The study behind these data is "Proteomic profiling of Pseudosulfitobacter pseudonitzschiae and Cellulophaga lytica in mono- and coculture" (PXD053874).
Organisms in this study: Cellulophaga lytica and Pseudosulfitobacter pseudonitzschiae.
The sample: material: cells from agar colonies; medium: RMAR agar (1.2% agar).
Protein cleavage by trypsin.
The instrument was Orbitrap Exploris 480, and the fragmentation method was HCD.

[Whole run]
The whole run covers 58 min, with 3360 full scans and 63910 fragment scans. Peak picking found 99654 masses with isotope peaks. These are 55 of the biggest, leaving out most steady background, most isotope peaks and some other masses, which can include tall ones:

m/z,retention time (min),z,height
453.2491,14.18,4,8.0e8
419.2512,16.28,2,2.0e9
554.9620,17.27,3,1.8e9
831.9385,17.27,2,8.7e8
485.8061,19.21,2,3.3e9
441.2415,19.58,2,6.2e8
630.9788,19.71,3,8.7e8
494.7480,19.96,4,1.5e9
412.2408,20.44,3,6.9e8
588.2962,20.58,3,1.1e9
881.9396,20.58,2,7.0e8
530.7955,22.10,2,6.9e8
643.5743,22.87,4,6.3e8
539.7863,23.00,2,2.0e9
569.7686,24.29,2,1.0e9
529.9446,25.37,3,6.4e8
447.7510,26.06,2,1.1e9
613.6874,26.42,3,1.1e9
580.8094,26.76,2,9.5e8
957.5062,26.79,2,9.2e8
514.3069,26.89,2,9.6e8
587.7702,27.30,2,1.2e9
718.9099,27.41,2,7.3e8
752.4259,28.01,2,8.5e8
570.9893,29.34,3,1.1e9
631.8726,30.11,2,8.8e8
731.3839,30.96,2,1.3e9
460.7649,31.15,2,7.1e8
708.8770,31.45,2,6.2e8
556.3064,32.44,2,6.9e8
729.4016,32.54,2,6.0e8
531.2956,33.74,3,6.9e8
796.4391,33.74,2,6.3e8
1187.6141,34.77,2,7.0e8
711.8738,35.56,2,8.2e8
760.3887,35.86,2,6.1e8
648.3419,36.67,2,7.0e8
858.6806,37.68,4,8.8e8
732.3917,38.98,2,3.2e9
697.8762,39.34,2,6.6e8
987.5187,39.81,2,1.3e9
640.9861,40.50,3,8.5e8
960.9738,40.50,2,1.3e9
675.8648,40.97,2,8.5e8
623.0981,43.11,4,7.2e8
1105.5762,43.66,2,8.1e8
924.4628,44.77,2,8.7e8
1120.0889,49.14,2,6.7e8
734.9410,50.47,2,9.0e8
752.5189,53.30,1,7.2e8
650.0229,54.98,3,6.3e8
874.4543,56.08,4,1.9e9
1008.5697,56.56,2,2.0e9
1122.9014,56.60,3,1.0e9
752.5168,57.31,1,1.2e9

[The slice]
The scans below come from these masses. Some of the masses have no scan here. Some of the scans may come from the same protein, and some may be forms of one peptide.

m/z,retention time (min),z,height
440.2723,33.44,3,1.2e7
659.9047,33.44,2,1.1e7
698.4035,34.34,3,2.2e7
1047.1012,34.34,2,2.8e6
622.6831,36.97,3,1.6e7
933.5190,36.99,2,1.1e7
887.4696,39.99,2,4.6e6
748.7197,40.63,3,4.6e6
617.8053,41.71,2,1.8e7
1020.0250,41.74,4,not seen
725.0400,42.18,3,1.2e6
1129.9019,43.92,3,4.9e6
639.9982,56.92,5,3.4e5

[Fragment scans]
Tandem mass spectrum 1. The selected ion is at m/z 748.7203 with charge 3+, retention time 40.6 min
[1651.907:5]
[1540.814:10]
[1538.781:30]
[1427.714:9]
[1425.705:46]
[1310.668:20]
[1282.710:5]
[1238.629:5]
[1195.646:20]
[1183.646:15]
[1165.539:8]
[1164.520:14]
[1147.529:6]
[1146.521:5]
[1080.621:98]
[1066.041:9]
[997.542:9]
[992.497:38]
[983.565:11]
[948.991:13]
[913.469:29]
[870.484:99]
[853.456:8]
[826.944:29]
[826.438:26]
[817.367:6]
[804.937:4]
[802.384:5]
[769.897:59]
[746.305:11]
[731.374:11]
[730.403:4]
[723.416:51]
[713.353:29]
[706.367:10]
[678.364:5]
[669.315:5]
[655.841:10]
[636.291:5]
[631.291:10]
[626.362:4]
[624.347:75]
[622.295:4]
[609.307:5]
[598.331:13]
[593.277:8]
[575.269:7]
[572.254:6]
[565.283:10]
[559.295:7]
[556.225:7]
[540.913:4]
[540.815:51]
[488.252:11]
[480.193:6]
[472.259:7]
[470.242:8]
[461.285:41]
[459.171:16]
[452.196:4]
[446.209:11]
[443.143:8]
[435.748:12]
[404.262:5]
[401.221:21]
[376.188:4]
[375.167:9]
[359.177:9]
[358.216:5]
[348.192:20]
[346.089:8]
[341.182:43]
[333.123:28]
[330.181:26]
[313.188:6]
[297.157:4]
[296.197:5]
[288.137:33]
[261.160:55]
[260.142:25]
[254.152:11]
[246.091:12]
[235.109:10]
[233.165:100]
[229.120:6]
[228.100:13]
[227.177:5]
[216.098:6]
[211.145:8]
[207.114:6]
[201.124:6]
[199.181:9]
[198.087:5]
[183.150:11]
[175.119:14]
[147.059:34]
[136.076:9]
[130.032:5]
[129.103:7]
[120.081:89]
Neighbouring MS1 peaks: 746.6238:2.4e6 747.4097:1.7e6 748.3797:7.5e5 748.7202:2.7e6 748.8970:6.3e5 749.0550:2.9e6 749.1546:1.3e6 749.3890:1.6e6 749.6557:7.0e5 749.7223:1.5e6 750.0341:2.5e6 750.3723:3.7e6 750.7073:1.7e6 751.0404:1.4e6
Fragment matches: 175.119 is y1, 404.262 is y3, 461.285 is y4, 624.347 is y5, 723.416 is y6, 870.484 is y7, 435.748 is y7++, 983.565 is y8, 1080.621 is y9, 540.815 is y9++, 1195.646 is y10, 598.331 is y10++, 1310.668 is y11, 655.841 is y11++, 1425.705 is y12, 713.353 is y12++, 1538.781 is y13, 769.897 is y13++, 826.438 is y14++, 913.469 is y15++, 948.991 is y16++, 992.497 is y17++, 1066.041 is y18++, 261.160 is b2, 348.192 is b3, 593.277 is b5, 706.367 is b6, 1164.520 is b10, 853.456 is y7-NH3, 330.181 is b3-H2O, 401.221 is b4-H2O, 575.269 is b5-H2O, 1146.521 is b10-H2O, 233.165 is a2, 565.283 is a5, 678.364 is a6, 183.150 is int. PI-CO, 199.181 is int. II-CO, 201.124 is int. ID-CO, 207.114 is int. FS-CO, 211.145 is int. PI, 227.177 is int. II, 229.120 is int. ID, 235.109 is int. FS, 246.091 is int. AC[+71.0371], 260.142 is int. C[+71.0371]I-CO, 288.137 is int. C[+71.0371]I, 333.123 is int. SAC[+71.0371], 346.089 is int. DDD, 358.216 is int. PIF, 359.177 is int. AC[+71.0371]I, 443.143 is int. DDDP, 446.209 is int. SAC[+71.0371]I, 459.171 is int. IDDD, 472.259 is int. AC[+71.0371]II, 480.193 is int. FSAC[+71.0371], 120.081 is imm F, 136.076 is imm Y, 826.944 is y14++ iso1, 1147.529 is b10-H2O iso1
Likeliest peptide: IFSAC[+71.0371]IIDDDPIFVYGTKR - fairly high, 90%

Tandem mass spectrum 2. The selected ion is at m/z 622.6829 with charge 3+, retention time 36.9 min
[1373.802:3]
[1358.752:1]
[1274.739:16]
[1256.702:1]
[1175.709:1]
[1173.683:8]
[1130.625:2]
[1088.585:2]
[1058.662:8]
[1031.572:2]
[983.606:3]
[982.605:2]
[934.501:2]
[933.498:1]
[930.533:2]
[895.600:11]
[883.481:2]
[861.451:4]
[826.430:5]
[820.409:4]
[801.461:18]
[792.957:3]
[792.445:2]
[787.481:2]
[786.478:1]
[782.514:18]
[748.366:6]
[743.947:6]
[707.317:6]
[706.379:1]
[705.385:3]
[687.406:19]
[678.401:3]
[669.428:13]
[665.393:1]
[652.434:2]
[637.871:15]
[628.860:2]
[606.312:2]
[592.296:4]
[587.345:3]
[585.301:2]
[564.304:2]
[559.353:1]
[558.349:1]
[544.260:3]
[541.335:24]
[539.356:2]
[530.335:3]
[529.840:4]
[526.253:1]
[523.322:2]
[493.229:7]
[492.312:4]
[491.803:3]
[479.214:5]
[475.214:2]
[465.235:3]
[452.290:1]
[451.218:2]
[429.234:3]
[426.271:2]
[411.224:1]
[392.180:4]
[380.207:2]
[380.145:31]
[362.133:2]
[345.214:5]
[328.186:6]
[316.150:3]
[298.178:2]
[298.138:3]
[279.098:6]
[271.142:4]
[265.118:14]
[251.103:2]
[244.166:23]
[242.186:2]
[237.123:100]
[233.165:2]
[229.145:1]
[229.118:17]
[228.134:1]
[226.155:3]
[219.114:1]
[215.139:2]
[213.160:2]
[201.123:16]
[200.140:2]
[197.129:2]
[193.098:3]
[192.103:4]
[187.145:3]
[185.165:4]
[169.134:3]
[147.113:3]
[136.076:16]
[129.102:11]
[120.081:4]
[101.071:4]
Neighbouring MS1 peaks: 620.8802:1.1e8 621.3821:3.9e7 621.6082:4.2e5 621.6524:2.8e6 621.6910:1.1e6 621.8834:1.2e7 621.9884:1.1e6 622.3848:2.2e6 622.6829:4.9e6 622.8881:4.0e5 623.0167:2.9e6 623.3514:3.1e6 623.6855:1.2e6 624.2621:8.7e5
Fragment matches: 147.113 is y1, 244.166 is y2, 345.214 is y3, 541.335 is y5, 669.428 is y6, 782.514 is y7, 895.600 is y8, 1058.662 is y9, 529.840 is y9++, 1173.683 is y10, 587.345 is y10++, 1274.739 is y11, 637.871 is y11++, 1373.802 is y12, 687.406 is y12++, 743.947 is y13++, 801.461 is y14++, 265.118 is b2, 380.145 is b3, 493.229 is b4, 592.296 is b5, 129.102 is y1-H2O, 226.155 is y2-H2O, 328.186 is y3-NH3, 426.271 is y4-H2O, 523.322 is y5-H2O, 628.860 is y11-H2O++, 678.401 is y12-H2O++, 362.133 is b3-H2O, 475.214 is b4-H2O, 237.123 is a2, 465.235 is a4, 564.304 is a5, 169.134 is int. PV-CO, 185.165 is int. IV-CO, 197.129 is int. PV, 201.123 is int. VT, 213.160 is int. IV, 229.118 is int. DI, 242.186 is int. LK, 251.103 is int. YD-CO, 279.098 is int. YD, 298.138 is int. VTD-H2O, 298.178 is int. PVT, 316.150 is int. VTD, 392.180 is int. YDI, 429.234 is int. DIVT, 479.214 is int. VTDY, 136.076 is imm Y
Likeliest peptide: TYDIVTDYILKPVTPK - high, 99%

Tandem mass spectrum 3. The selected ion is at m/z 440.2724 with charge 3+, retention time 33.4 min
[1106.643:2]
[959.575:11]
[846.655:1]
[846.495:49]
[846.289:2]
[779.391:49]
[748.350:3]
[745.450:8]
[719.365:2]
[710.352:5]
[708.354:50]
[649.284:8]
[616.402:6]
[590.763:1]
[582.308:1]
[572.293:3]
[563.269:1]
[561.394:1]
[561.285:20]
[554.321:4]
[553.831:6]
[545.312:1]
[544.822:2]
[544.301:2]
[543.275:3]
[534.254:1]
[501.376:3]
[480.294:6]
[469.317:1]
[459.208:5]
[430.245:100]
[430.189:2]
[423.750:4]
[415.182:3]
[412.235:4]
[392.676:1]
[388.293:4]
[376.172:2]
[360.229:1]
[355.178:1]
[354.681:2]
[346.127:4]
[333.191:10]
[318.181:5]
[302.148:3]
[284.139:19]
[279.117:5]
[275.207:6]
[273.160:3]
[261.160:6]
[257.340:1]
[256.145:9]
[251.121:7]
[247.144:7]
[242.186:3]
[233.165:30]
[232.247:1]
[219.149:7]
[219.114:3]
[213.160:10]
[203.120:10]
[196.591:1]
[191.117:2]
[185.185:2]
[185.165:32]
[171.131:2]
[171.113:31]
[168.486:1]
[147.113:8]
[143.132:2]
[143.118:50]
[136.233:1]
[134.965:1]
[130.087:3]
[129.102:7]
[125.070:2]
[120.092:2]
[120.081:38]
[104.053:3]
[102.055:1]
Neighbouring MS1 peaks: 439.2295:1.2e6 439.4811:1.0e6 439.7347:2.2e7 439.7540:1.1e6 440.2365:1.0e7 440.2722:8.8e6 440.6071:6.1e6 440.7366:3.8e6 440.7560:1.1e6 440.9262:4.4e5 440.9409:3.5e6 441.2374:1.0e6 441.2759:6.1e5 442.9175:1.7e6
Fragment matches: 147.113 is y1, 275.207 is y2, 388.293 is y3, 501.376 is y4, 616.402 is y5, 745.450 is y6, 846.495 is y7, 423.750 is y7++, 959.575 is y8, 480.294 is y8++, 1106.643 is y9, 553.831 is y9++, 213.160 is b2, 360.229 is b3, 129.102 is y1-H2O, 130.087 is y1-NH3, 544.822 is y9-H2O++, 545.312 is y9-NH3++, 185.165 is a2, 346.127 is int. TED, 459.208 is int. ITED, 102.055 is imm E, 120.081 is imm F
Likeliest peptide: IVFITEDILKK - high, 99%
Probable second peptide in the scan: VAFMPWK, 2+, precursor 439.74. Ions: 171.113 is b2, 318.181 is b3, 333.191 is y2, 430.245 is y3, 561.285 is y4, 708.354 is y5, 779.391 is y6

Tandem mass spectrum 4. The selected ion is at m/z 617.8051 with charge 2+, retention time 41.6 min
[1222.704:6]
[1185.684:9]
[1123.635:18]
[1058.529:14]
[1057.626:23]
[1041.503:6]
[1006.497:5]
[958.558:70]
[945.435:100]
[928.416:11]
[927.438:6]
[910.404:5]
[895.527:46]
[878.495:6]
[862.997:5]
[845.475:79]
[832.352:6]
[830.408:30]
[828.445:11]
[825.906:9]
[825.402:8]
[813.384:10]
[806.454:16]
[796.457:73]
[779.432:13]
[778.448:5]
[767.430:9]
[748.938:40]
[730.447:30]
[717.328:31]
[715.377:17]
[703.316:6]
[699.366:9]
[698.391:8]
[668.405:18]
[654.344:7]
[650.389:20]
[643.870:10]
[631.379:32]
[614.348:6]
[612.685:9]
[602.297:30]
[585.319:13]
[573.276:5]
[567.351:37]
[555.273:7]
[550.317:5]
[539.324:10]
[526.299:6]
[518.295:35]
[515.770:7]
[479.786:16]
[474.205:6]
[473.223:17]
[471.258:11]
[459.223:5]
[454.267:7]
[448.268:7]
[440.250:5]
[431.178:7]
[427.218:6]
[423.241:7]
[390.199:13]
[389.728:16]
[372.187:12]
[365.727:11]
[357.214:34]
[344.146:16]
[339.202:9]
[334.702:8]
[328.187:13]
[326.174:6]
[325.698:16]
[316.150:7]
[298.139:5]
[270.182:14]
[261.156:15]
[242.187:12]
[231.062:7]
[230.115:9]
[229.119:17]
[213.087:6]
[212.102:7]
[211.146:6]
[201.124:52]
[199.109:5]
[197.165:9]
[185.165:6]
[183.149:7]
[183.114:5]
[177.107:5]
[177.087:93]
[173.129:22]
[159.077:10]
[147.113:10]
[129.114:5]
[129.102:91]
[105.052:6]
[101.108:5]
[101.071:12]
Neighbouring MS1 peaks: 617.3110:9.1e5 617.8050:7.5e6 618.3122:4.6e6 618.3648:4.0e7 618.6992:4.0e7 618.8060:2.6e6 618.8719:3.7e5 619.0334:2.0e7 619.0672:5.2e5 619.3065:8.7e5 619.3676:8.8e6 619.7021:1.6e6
Fragment matches: 177.087 is y2, 1006.497 is y9, 229.119 is b2, 357.214 is b3, 471.258 is b4, 602.297 is b5, 715.377 is b6, 830.408 is b7, 945.435 is b8, 473.223 is b8++, 1058.529 is b9, 573.276 is b10++, 159.077 is y2-H2O, 339.202 is b3-H2O, 813.384 is b7-NH3, 928.416 is b8-NH3, 1041.503 is b9-NH3, 201.124 is a2, 298.139 is int. DLS-H2O, 316.150 is int. DLS, 344.146 is int. LDD, 431.178 is int. DDLS, 474.205 is int. NMLD, 101.108 is imm K
Likeliest peptide: DLKNMLDDLSA - high, 99%
Probable second peptide in the scan: KIDPITQVLDVIKENK, 3+, precursor 618.36. Ions: 147.113 is y1, 242.187 is b2, 261.156 is y2, 390.199 is y3, 454.267 is b4, 518.295 is y4, 567.351 is b5, 631.379 is y5, 730.447 is y6, 796.457 is b7, 845.475 is y7, 895.527 is b8, 958.558 is y8, 1057.626 is y9, 1123.635 is b10, 1185.684 is y10, 1222.704 is b11

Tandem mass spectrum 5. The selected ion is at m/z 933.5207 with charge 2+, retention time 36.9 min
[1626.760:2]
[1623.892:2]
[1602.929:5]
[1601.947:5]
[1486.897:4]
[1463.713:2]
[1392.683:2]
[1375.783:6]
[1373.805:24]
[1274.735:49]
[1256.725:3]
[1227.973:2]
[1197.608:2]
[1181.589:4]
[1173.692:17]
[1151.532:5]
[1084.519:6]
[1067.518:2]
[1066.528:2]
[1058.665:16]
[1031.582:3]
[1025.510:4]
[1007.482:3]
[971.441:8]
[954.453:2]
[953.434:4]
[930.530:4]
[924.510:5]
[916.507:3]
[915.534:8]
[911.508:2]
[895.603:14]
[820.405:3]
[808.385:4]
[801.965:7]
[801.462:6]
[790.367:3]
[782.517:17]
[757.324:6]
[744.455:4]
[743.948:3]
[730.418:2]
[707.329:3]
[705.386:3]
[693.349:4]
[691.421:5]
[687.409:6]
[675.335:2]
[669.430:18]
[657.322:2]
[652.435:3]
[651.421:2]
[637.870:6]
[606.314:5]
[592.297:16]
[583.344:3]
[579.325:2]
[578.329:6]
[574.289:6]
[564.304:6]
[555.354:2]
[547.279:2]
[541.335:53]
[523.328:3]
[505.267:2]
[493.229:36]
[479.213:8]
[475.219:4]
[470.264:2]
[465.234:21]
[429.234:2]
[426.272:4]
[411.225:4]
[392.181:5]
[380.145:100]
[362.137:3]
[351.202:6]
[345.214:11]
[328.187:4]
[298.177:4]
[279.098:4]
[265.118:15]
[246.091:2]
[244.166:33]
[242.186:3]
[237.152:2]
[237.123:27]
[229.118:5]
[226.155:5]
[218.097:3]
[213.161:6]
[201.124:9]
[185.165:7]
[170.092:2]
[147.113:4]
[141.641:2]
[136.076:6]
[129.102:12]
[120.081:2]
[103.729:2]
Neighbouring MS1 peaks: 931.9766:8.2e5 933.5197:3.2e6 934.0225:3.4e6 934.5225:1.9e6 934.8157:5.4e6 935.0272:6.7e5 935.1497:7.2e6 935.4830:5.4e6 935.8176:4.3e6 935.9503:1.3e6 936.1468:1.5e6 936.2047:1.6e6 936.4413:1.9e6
The same neutral mass as scan 2, at another charge and at about the same time. Shared peaks include that scan's y9, y10, y11, y11++, y12, y12++, y13++ and y14++.
Fragment matches: 147.113 is y1, 244.166 is y2, 345.214 is y3, 541.335 is y5, 669.430 is y6, 782.517 is y7, 895.603 is y8, 1058.665 is y9, 1173.692 is y10, 1274.735 is y11, 637.870 is y11++, 1373.805 is y12, 687.409 is y12++, 1486.897 is y13, 743.948 is y13++, 801.462 is y14++, 265.118 is b2, 380.145 is b3, 493.229 is b4, 592.297 is b5, 693.349 is b6, 971.441 is b8, 1084.519 is b9, 1197.608 is b10, 129.102 is y1-H2O, 226.155 is y2-H2O, 328.187 is y3-NH3, 426.272 is y4-H2O, 523.328 is y5-H2O, 651.421 is y6-H2O, 1256.725 is y11-H2O, 362.137 is b3-H2O, 475.219 is b4-H2O, 574.289 is b5-H2O, 675.335 is b6-H2O, 790.367 is b7-H2O, 953.434 is b8-H2O, 237.123 is a2, 465.234 is a4, 564.304 is a5, 924.510 is precursor-H2O++, 185.165 is int. IV-CO, 201.124 is int. VT, 213.161 is int. IV, 229.118 is int. DI, 242.186 is int. LK, 279.098 is int. YD, 298.177 is int. PVT, 392.181 is int. YDI, 429.234 is int. DIVT, 479.213 is int. VTDY, 505.267 is int. DYIL, 136.076 is imm Y, 744.455 is y13++ iso1, 801.965 is y14++ iso1
Likeliest peptide: TYDIVTDYILKPVTPK - high, 99%

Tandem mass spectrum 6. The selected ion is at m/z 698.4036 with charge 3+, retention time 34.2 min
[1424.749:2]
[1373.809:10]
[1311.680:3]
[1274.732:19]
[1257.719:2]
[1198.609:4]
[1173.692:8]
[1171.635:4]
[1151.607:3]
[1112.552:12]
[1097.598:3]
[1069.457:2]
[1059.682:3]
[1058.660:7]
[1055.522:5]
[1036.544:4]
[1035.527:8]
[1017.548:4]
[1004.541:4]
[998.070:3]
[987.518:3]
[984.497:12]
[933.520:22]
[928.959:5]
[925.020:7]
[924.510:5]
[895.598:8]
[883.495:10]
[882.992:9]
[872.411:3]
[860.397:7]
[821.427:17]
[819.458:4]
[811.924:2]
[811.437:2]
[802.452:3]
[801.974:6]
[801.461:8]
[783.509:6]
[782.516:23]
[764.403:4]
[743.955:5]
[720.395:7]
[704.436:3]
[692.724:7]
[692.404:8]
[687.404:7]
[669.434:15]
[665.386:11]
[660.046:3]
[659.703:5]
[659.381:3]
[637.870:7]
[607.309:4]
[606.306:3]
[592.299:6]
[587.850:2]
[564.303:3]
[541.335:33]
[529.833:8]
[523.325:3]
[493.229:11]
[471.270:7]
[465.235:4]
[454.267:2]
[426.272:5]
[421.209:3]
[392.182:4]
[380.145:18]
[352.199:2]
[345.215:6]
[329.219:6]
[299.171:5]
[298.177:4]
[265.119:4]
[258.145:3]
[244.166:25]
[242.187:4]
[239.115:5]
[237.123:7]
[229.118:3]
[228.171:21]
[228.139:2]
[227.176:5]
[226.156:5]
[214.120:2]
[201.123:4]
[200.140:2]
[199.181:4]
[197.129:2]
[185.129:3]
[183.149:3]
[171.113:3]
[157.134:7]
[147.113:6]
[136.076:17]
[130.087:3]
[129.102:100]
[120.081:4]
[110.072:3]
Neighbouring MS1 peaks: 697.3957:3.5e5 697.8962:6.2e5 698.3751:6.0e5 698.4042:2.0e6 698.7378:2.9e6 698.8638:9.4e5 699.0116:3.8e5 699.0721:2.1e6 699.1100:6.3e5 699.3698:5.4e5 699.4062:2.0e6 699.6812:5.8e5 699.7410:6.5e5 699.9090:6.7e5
Relative to scan 2, the neutral mass is about 227.16 Da heavier. Recurring here: that scan's y9++, y10, y11, y11++, y12, y12++, y13++ and y14++. Moved by the same mass: that scan's b3 to 607.309 (b5 here), b4 to 720.395 (b6 here), b5 to 819.458 (b7 here).
Fragment matches: 147.113 is y1, 244.166 is y2, 345.215 is y3, 541.335 is y5, 669.434 is y6, 782.516 is y7, 895.598 is y8, 1058.660 is y9, 529.833 is y9++, 1173.692 is y10, 1274.732 is y11, 637.870 is y11++, 1373.809 is y12, 687.404 is y12++, 743.955 is y13++, 801.461 is y14++, 882.992 is y15++, 933.520 is y16++, 228.171 is b2, 329.219 is b3, 607.309 is b5, 720.395 is b6, 819.458 is b7, 1035.527 is b9, 1198.609 is b10, 1311.680 is b11, 1424.749 is b12, 129.102 is y1-H2O, 130.087 is y1-NH3, 226.156 is y2-H2O, 426.272 is y4-H2O, 523.325 is y5-H2O, 1257.719 is y11-NH3, 924.510 is y16-H2O++, 925.020 is y16-NH3++, 692.404 is precursor-H2O+++, 692.724 is precursor-NH3+++, 197.129 is int. PV, 199.181 is int. IL-CO, 201.123 is int. VT, 227.176 is int. IL, 229.118 is int. DI, 237.123 is int. TY-CO, 242.187 is int. LK, 265.119 is int. TY, 298.177 is int. PVT, 380.145 is int. TYD, 392.182 is int. YDI, 493.229 is int. TYDI, 136.076 is imm Y, 883.495 is y15++ iso1
Likeliest peptide: VKTYDIVTDYILKPVTPK - high, 99%

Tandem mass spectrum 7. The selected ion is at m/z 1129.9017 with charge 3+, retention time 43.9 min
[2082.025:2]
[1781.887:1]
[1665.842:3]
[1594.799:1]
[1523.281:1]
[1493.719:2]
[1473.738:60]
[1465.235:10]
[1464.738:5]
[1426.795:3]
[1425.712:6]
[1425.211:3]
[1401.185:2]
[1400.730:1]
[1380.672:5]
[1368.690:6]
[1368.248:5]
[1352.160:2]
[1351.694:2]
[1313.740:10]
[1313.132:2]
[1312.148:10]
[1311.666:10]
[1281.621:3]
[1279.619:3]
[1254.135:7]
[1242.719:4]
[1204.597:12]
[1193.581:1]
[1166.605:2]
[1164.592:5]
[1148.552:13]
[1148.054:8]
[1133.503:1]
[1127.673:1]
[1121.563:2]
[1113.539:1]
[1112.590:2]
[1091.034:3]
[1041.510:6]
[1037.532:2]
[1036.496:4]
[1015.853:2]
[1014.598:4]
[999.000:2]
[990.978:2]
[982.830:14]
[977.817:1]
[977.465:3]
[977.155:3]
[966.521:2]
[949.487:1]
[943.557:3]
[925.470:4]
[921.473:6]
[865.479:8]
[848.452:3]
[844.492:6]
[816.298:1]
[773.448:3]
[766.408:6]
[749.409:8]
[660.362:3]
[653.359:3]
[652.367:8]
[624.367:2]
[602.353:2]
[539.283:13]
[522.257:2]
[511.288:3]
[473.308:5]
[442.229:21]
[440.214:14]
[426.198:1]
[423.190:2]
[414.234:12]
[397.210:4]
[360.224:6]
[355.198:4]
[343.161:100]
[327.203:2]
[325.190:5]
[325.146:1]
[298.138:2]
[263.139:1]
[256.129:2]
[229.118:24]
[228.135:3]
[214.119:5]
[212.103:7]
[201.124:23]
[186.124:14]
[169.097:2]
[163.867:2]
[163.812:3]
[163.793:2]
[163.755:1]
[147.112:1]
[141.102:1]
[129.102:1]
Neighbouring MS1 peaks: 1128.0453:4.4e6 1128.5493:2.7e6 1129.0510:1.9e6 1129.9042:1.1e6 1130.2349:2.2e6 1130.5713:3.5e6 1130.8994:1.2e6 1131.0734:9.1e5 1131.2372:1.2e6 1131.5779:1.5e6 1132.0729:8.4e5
Fragment matches: 147.112 is y1, 360.224 is y3, 473.308 is y4, 602.353 is y5, 921.473 is y8, 1036.496 is y9, 1164.592 is y10, 1279.619 is y11, 1380.672 is y12, 1594.799 is y14, 1665.842 is y15, 990.978 is y18++, 1041.510 is y19++, 1091.034 is y20++, 1148.054 is y21++, 1204.597 is y22++, 1254.135 is y23++, 1425.211 is y26++, 1473.738 is y27++, 1523.281 is y28++, 1015.853 is y28+++, 229.118 is b2, 343.161 is b3, 442.229 is b4, 539.283 is b5, 766.408 is b7, 129.102 is y1-H2O, 1464.738 is y27-H2O++, 1465.235 is y27-NH3++, 325.146 is b3-H2O, 522.257 is b5-NH3, 201.124 is a2, 414.234 is a4, 511.288 is a5, 186.124 is int. NV-CO, 212.103 is int. PN, 214.119 is int. NV, 228.135 is int. IN, 325.190 is int. PNL, 327.203 is int. INV, 440.214 is int. PNLD, 652.367 is int. PNLDVI, 1148.552 is y21++ iso1, 1425.712 is y26++ iso1
Likeliest peptide: DINVPNLDVINVTAEDATLTDKDGDFEINVK - high, 98%
Probable second peptide in the scan: SGETEDNTIADLAVALNTGQIK, 2+, precursor 1130.57. Ions: 773.448 is y7, 844.492 is y8, 943.557 is y9, 1014.598 is y10, 1127.673 is y11, 1313.740 is y13

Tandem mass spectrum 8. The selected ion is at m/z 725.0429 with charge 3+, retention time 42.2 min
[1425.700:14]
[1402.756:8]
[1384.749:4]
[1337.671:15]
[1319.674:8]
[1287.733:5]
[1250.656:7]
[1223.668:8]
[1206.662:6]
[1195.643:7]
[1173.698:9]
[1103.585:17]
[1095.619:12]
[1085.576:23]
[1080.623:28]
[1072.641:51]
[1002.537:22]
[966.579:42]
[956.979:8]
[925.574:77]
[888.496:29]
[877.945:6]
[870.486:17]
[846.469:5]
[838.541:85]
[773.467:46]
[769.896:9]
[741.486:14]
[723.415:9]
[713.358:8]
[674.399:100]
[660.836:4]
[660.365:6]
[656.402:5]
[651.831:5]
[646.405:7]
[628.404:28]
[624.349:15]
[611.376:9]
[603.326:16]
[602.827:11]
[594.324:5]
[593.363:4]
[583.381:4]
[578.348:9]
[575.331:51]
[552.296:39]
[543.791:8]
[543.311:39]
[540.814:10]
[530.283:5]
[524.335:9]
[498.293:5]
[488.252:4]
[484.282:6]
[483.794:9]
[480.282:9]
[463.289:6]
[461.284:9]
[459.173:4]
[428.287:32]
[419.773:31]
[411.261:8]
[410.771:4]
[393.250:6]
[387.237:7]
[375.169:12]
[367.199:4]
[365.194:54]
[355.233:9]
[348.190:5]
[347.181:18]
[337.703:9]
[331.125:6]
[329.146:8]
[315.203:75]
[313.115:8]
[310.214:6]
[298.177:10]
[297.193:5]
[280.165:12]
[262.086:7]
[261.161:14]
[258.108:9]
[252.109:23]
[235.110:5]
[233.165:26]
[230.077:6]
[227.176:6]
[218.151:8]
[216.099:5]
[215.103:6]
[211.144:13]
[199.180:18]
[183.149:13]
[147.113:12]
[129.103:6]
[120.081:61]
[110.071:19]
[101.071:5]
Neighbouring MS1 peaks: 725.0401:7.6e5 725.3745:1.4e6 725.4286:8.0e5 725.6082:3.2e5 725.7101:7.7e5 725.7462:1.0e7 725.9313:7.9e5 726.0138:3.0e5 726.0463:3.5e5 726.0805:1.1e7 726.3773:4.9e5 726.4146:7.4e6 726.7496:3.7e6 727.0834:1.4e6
Compared with scan 1, this peptide measures about 71.03 Da lighter. Shared peaks include scan 1's y6, y7, y9, y9++, y10, y12, y12++ and y13++. Shifted by that mass, divided by the ion's charge: scan 1's y15++ to 877.945, y17++ to 956.979.
Fragment matches: 461.284 is y4, 624.349 is y5, 723.415 is y6, 870.486 is y7, 1080.623 is y9, 540.814 is y9++, 1195.643 is y10, 1425.700 is y12, 713.358 is y12++, 769.896 is y13++, 877.945 is y15++, 956.979 is y17++, 261.161 is b2, 348.190 is b3, 387.237 is y3-NH3, 233.165 is a2, 120.081 is imm F
Likeliest peptide: IFSACIIDDDPIFVYGTKR - fairly high, 90%

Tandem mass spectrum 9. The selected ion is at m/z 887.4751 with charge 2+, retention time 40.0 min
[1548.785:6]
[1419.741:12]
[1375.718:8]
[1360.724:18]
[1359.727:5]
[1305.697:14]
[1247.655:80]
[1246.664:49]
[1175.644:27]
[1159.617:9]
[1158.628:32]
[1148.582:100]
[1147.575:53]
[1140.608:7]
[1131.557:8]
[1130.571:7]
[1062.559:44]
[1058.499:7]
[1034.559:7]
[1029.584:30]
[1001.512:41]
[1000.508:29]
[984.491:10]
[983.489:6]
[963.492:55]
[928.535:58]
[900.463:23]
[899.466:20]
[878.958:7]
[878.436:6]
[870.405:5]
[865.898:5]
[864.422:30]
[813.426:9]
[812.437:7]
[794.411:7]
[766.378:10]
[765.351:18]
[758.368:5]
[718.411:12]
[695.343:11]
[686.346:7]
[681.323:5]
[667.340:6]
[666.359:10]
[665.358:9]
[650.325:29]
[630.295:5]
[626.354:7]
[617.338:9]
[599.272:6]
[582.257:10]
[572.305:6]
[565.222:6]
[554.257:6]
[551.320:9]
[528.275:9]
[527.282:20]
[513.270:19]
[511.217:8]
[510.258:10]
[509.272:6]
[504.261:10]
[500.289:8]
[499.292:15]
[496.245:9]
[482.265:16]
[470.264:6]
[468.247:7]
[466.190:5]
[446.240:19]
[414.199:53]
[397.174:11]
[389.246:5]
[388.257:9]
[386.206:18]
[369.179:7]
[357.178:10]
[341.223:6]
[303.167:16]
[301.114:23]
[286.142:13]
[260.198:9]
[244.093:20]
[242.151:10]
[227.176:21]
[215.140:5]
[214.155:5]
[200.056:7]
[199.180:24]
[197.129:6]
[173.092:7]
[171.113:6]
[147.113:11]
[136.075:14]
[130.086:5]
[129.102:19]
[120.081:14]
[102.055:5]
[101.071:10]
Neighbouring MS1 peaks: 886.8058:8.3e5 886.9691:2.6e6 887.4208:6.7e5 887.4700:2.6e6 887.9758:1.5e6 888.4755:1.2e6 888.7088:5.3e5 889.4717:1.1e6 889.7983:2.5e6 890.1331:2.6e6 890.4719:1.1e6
Fragment matches: 147.113 is y1, 260.198 is y2, 388.257 is y3, 551.320 is y4, 665.358 is y5, 812.437 is y6, 899.466 is y7, 1000.508 is y8, 1147.575 is y9, 1246.664 is y10, 1359.727 is y11, 171.113 is b2, 286.142 is b3, 414.199 is b4, 527.282 is b5, 626.354 is b6, 129.102 is y1-H2O, 130.086 is y1-NH3, 983.489 is y8-NH3, 1130.571 is y9-NH3, 397.174 is b4-NH3, 509.272 is b5-H2O, 510.258 is b5-NH3, 386.206 is a4, 499.292 is a5, 878.436 is precursor-NH3++, 301.114 is int. GDQ, 357.178 is int. DQL, 101.071 is imm Q, 120.081 is imm F, 136.075 is imm Y, 666.359 is y5 iso1, 900.463 is y7 iso1, 984.491 is y8-NH3 iso1, 1001.512 is y8 iso1, 1148.582 is y9 iso1, 1360.724 is y11 iso1
Likeliest peptide: IGDQLVFTSFNYQIK picked at isotope +1 - fairly high, 90%

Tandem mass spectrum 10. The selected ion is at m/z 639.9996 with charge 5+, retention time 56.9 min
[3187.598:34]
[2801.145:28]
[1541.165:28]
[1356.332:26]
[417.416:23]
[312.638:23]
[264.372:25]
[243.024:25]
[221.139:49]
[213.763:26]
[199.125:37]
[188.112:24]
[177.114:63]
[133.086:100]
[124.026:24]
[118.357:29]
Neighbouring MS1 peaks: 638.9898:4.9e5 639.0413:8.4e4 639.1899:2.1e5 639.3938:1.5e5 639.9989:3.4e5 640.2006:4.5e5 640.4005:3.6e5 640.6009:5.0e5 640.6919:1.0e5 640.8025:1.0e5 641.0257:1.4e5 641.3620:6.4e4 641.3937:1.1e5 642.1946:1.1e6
Fragment matches: -
Likeliest peptide: no confident match

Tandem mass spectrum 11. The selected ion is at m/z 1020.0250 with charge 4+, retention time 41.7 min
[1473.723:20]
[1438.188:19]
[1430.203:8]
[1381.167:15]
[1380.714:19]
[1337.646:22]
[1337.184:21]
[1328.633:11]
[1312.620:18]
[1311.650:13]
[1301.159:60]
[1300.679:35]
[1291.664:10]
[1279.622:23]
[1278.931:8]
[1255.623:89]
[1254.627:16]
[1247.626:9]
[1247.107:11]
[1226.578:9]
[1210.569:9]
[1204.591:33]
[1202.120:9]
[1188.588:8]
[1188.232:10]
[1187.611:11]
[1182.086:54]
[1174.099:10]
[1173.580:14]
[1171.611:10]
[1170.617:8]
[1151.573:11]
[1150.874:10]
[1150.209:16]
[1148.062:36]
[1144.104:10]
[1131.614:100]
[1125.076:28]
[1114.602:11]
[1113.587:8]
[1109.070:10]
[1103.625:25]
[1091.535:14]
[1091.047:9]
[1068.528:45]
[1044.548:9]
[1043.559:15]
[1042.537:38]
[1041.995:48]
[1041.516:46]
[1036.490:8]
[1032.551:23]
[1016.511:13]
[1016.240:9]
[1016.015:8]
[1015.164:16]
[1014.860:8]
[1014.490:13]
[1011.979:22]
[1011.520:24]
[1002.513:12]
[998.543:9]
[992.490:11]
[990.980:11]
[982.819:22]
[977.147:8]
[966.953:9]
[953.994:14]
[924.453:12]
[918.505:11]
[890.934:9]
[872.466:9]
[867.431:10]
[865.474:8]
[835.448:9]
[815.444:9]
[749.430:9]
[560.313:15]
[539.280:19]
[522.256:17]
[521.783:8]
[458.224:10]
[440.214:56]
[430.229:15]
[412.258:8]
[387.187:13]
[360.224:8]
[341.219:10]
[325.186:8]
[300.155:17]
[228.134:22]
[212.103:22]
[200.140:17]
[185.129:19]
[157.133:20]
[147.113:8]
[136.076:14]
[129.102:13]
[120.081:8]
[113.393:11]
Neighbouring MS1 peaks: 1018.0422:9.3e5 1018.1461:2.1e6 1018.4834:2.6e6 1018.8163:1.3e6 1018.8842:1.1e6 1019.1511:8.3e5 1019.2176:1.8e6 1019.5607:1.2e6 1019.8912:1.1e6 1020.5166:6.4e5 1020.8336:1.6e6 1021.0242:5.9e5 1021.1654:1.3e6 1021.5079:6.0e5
Compared with scan 7, this peptide measures about 689.39 Da heavier. The peaks in common include that scan's y9, y11, y18++, y19++, y20++, y21++, y22++ and y27++. Shifted by that mass: scan 7's b2 to 918.505 (b8 here), b3 to 1032.551 (b9 here), b4 to 1131.614 (b10 here).
Fragment matches: 147.113 is y1, 360.224 is y3, 749.430 is y6, 1036.490 is y9, 1279.622 is y11, 890.934 is y16++, 990.980 is y18++, 1041.516 is y19++, 1091.047 is y20++, 1148.062 is y21++, 1204.591 is y22++, 1311.650 is y24++, 1473.723 is y27++, 982.819 is y27+++, 1091.535 is y30+++, 918.505 is b8, 1032.551 is b9, 1131.614 is b10, 835.448 is b15++, 998.543 is b18++, 129.102 is y1-H2O, 1113.587 is b10-H2O, 1114.602 is b10-NH3, 1103.625 is a10, 325.186 is int. PNL, 440.214 is int. PNLD, 539.280 is int. PNLDV, 120.081 is imm F, 136.076 is imm Y
Likeliest peptide: GTVIYRDINVPNLDVINVTAEDATLTDKDGDFEINVK - fairly high, 90%

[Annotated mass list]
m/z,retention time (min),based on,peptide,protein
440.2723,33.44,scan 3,IVFITEDILKK,Uncharacterized protein (F0RAP9)
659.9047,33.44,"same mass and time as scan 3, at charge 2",IVFITEDILKK,Uncharacterized protein (F0RAP9)
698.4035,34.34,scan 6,VKTYDIVTDYILKPVTPK,Response regulator receiver (F0REW3)
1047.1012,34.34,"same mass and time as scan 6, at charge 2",VKTYDIVTDYILKPVTPK,Response regulator receiver (F0REW3)
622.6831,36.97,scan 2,TYDIVTDYILKPVTPK,Response regulator receiver (F0REW3)
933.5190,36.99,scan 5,TYDIVTDYILKPVTPK,Response regulator receiver (F0REW3)
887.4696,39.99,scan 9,IGDQLVFTSFNYQIK picked at isotope +1,Uncharacterized protein (F0RAP9)
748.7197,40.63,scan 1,IFSAC[+71.0371]IIDDDPIFVYGTKR,Response regulator receiver (F0REW3)
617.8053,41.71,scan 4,DLKNMLDDLSA,Response regulator receiver (F0REW3)
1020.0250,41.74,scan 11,GTVIYRDINVPNLDVINVTAEDATLTDKDGDFEINVK,Uncharacterized protein (F0RAP9)
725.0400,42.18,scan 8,IFSACIIDDDPIFVYGTKR,Response regulator receiver (F0REW3)
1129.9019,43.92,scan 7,DINVPNLDVINVTAEDATLTDKDGDFEINVK,Uncharacterized protein (F0RAP9)
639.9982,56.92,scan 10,unlabelled,-

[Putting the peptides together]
- Scans 1, 2, 4, 5, 6 and 8: 4 peptides of Response regulator receiver (Celly_1089, F0REW3). These scans cover residues 4-22 and 106-134 of its 134 residues.
- Scans 3, 7, 9 and 11: 4 peptides of Uncharacterized protein (Celly_0607, F0RAP9). These scans cover residues 29-91 of its 245 residues.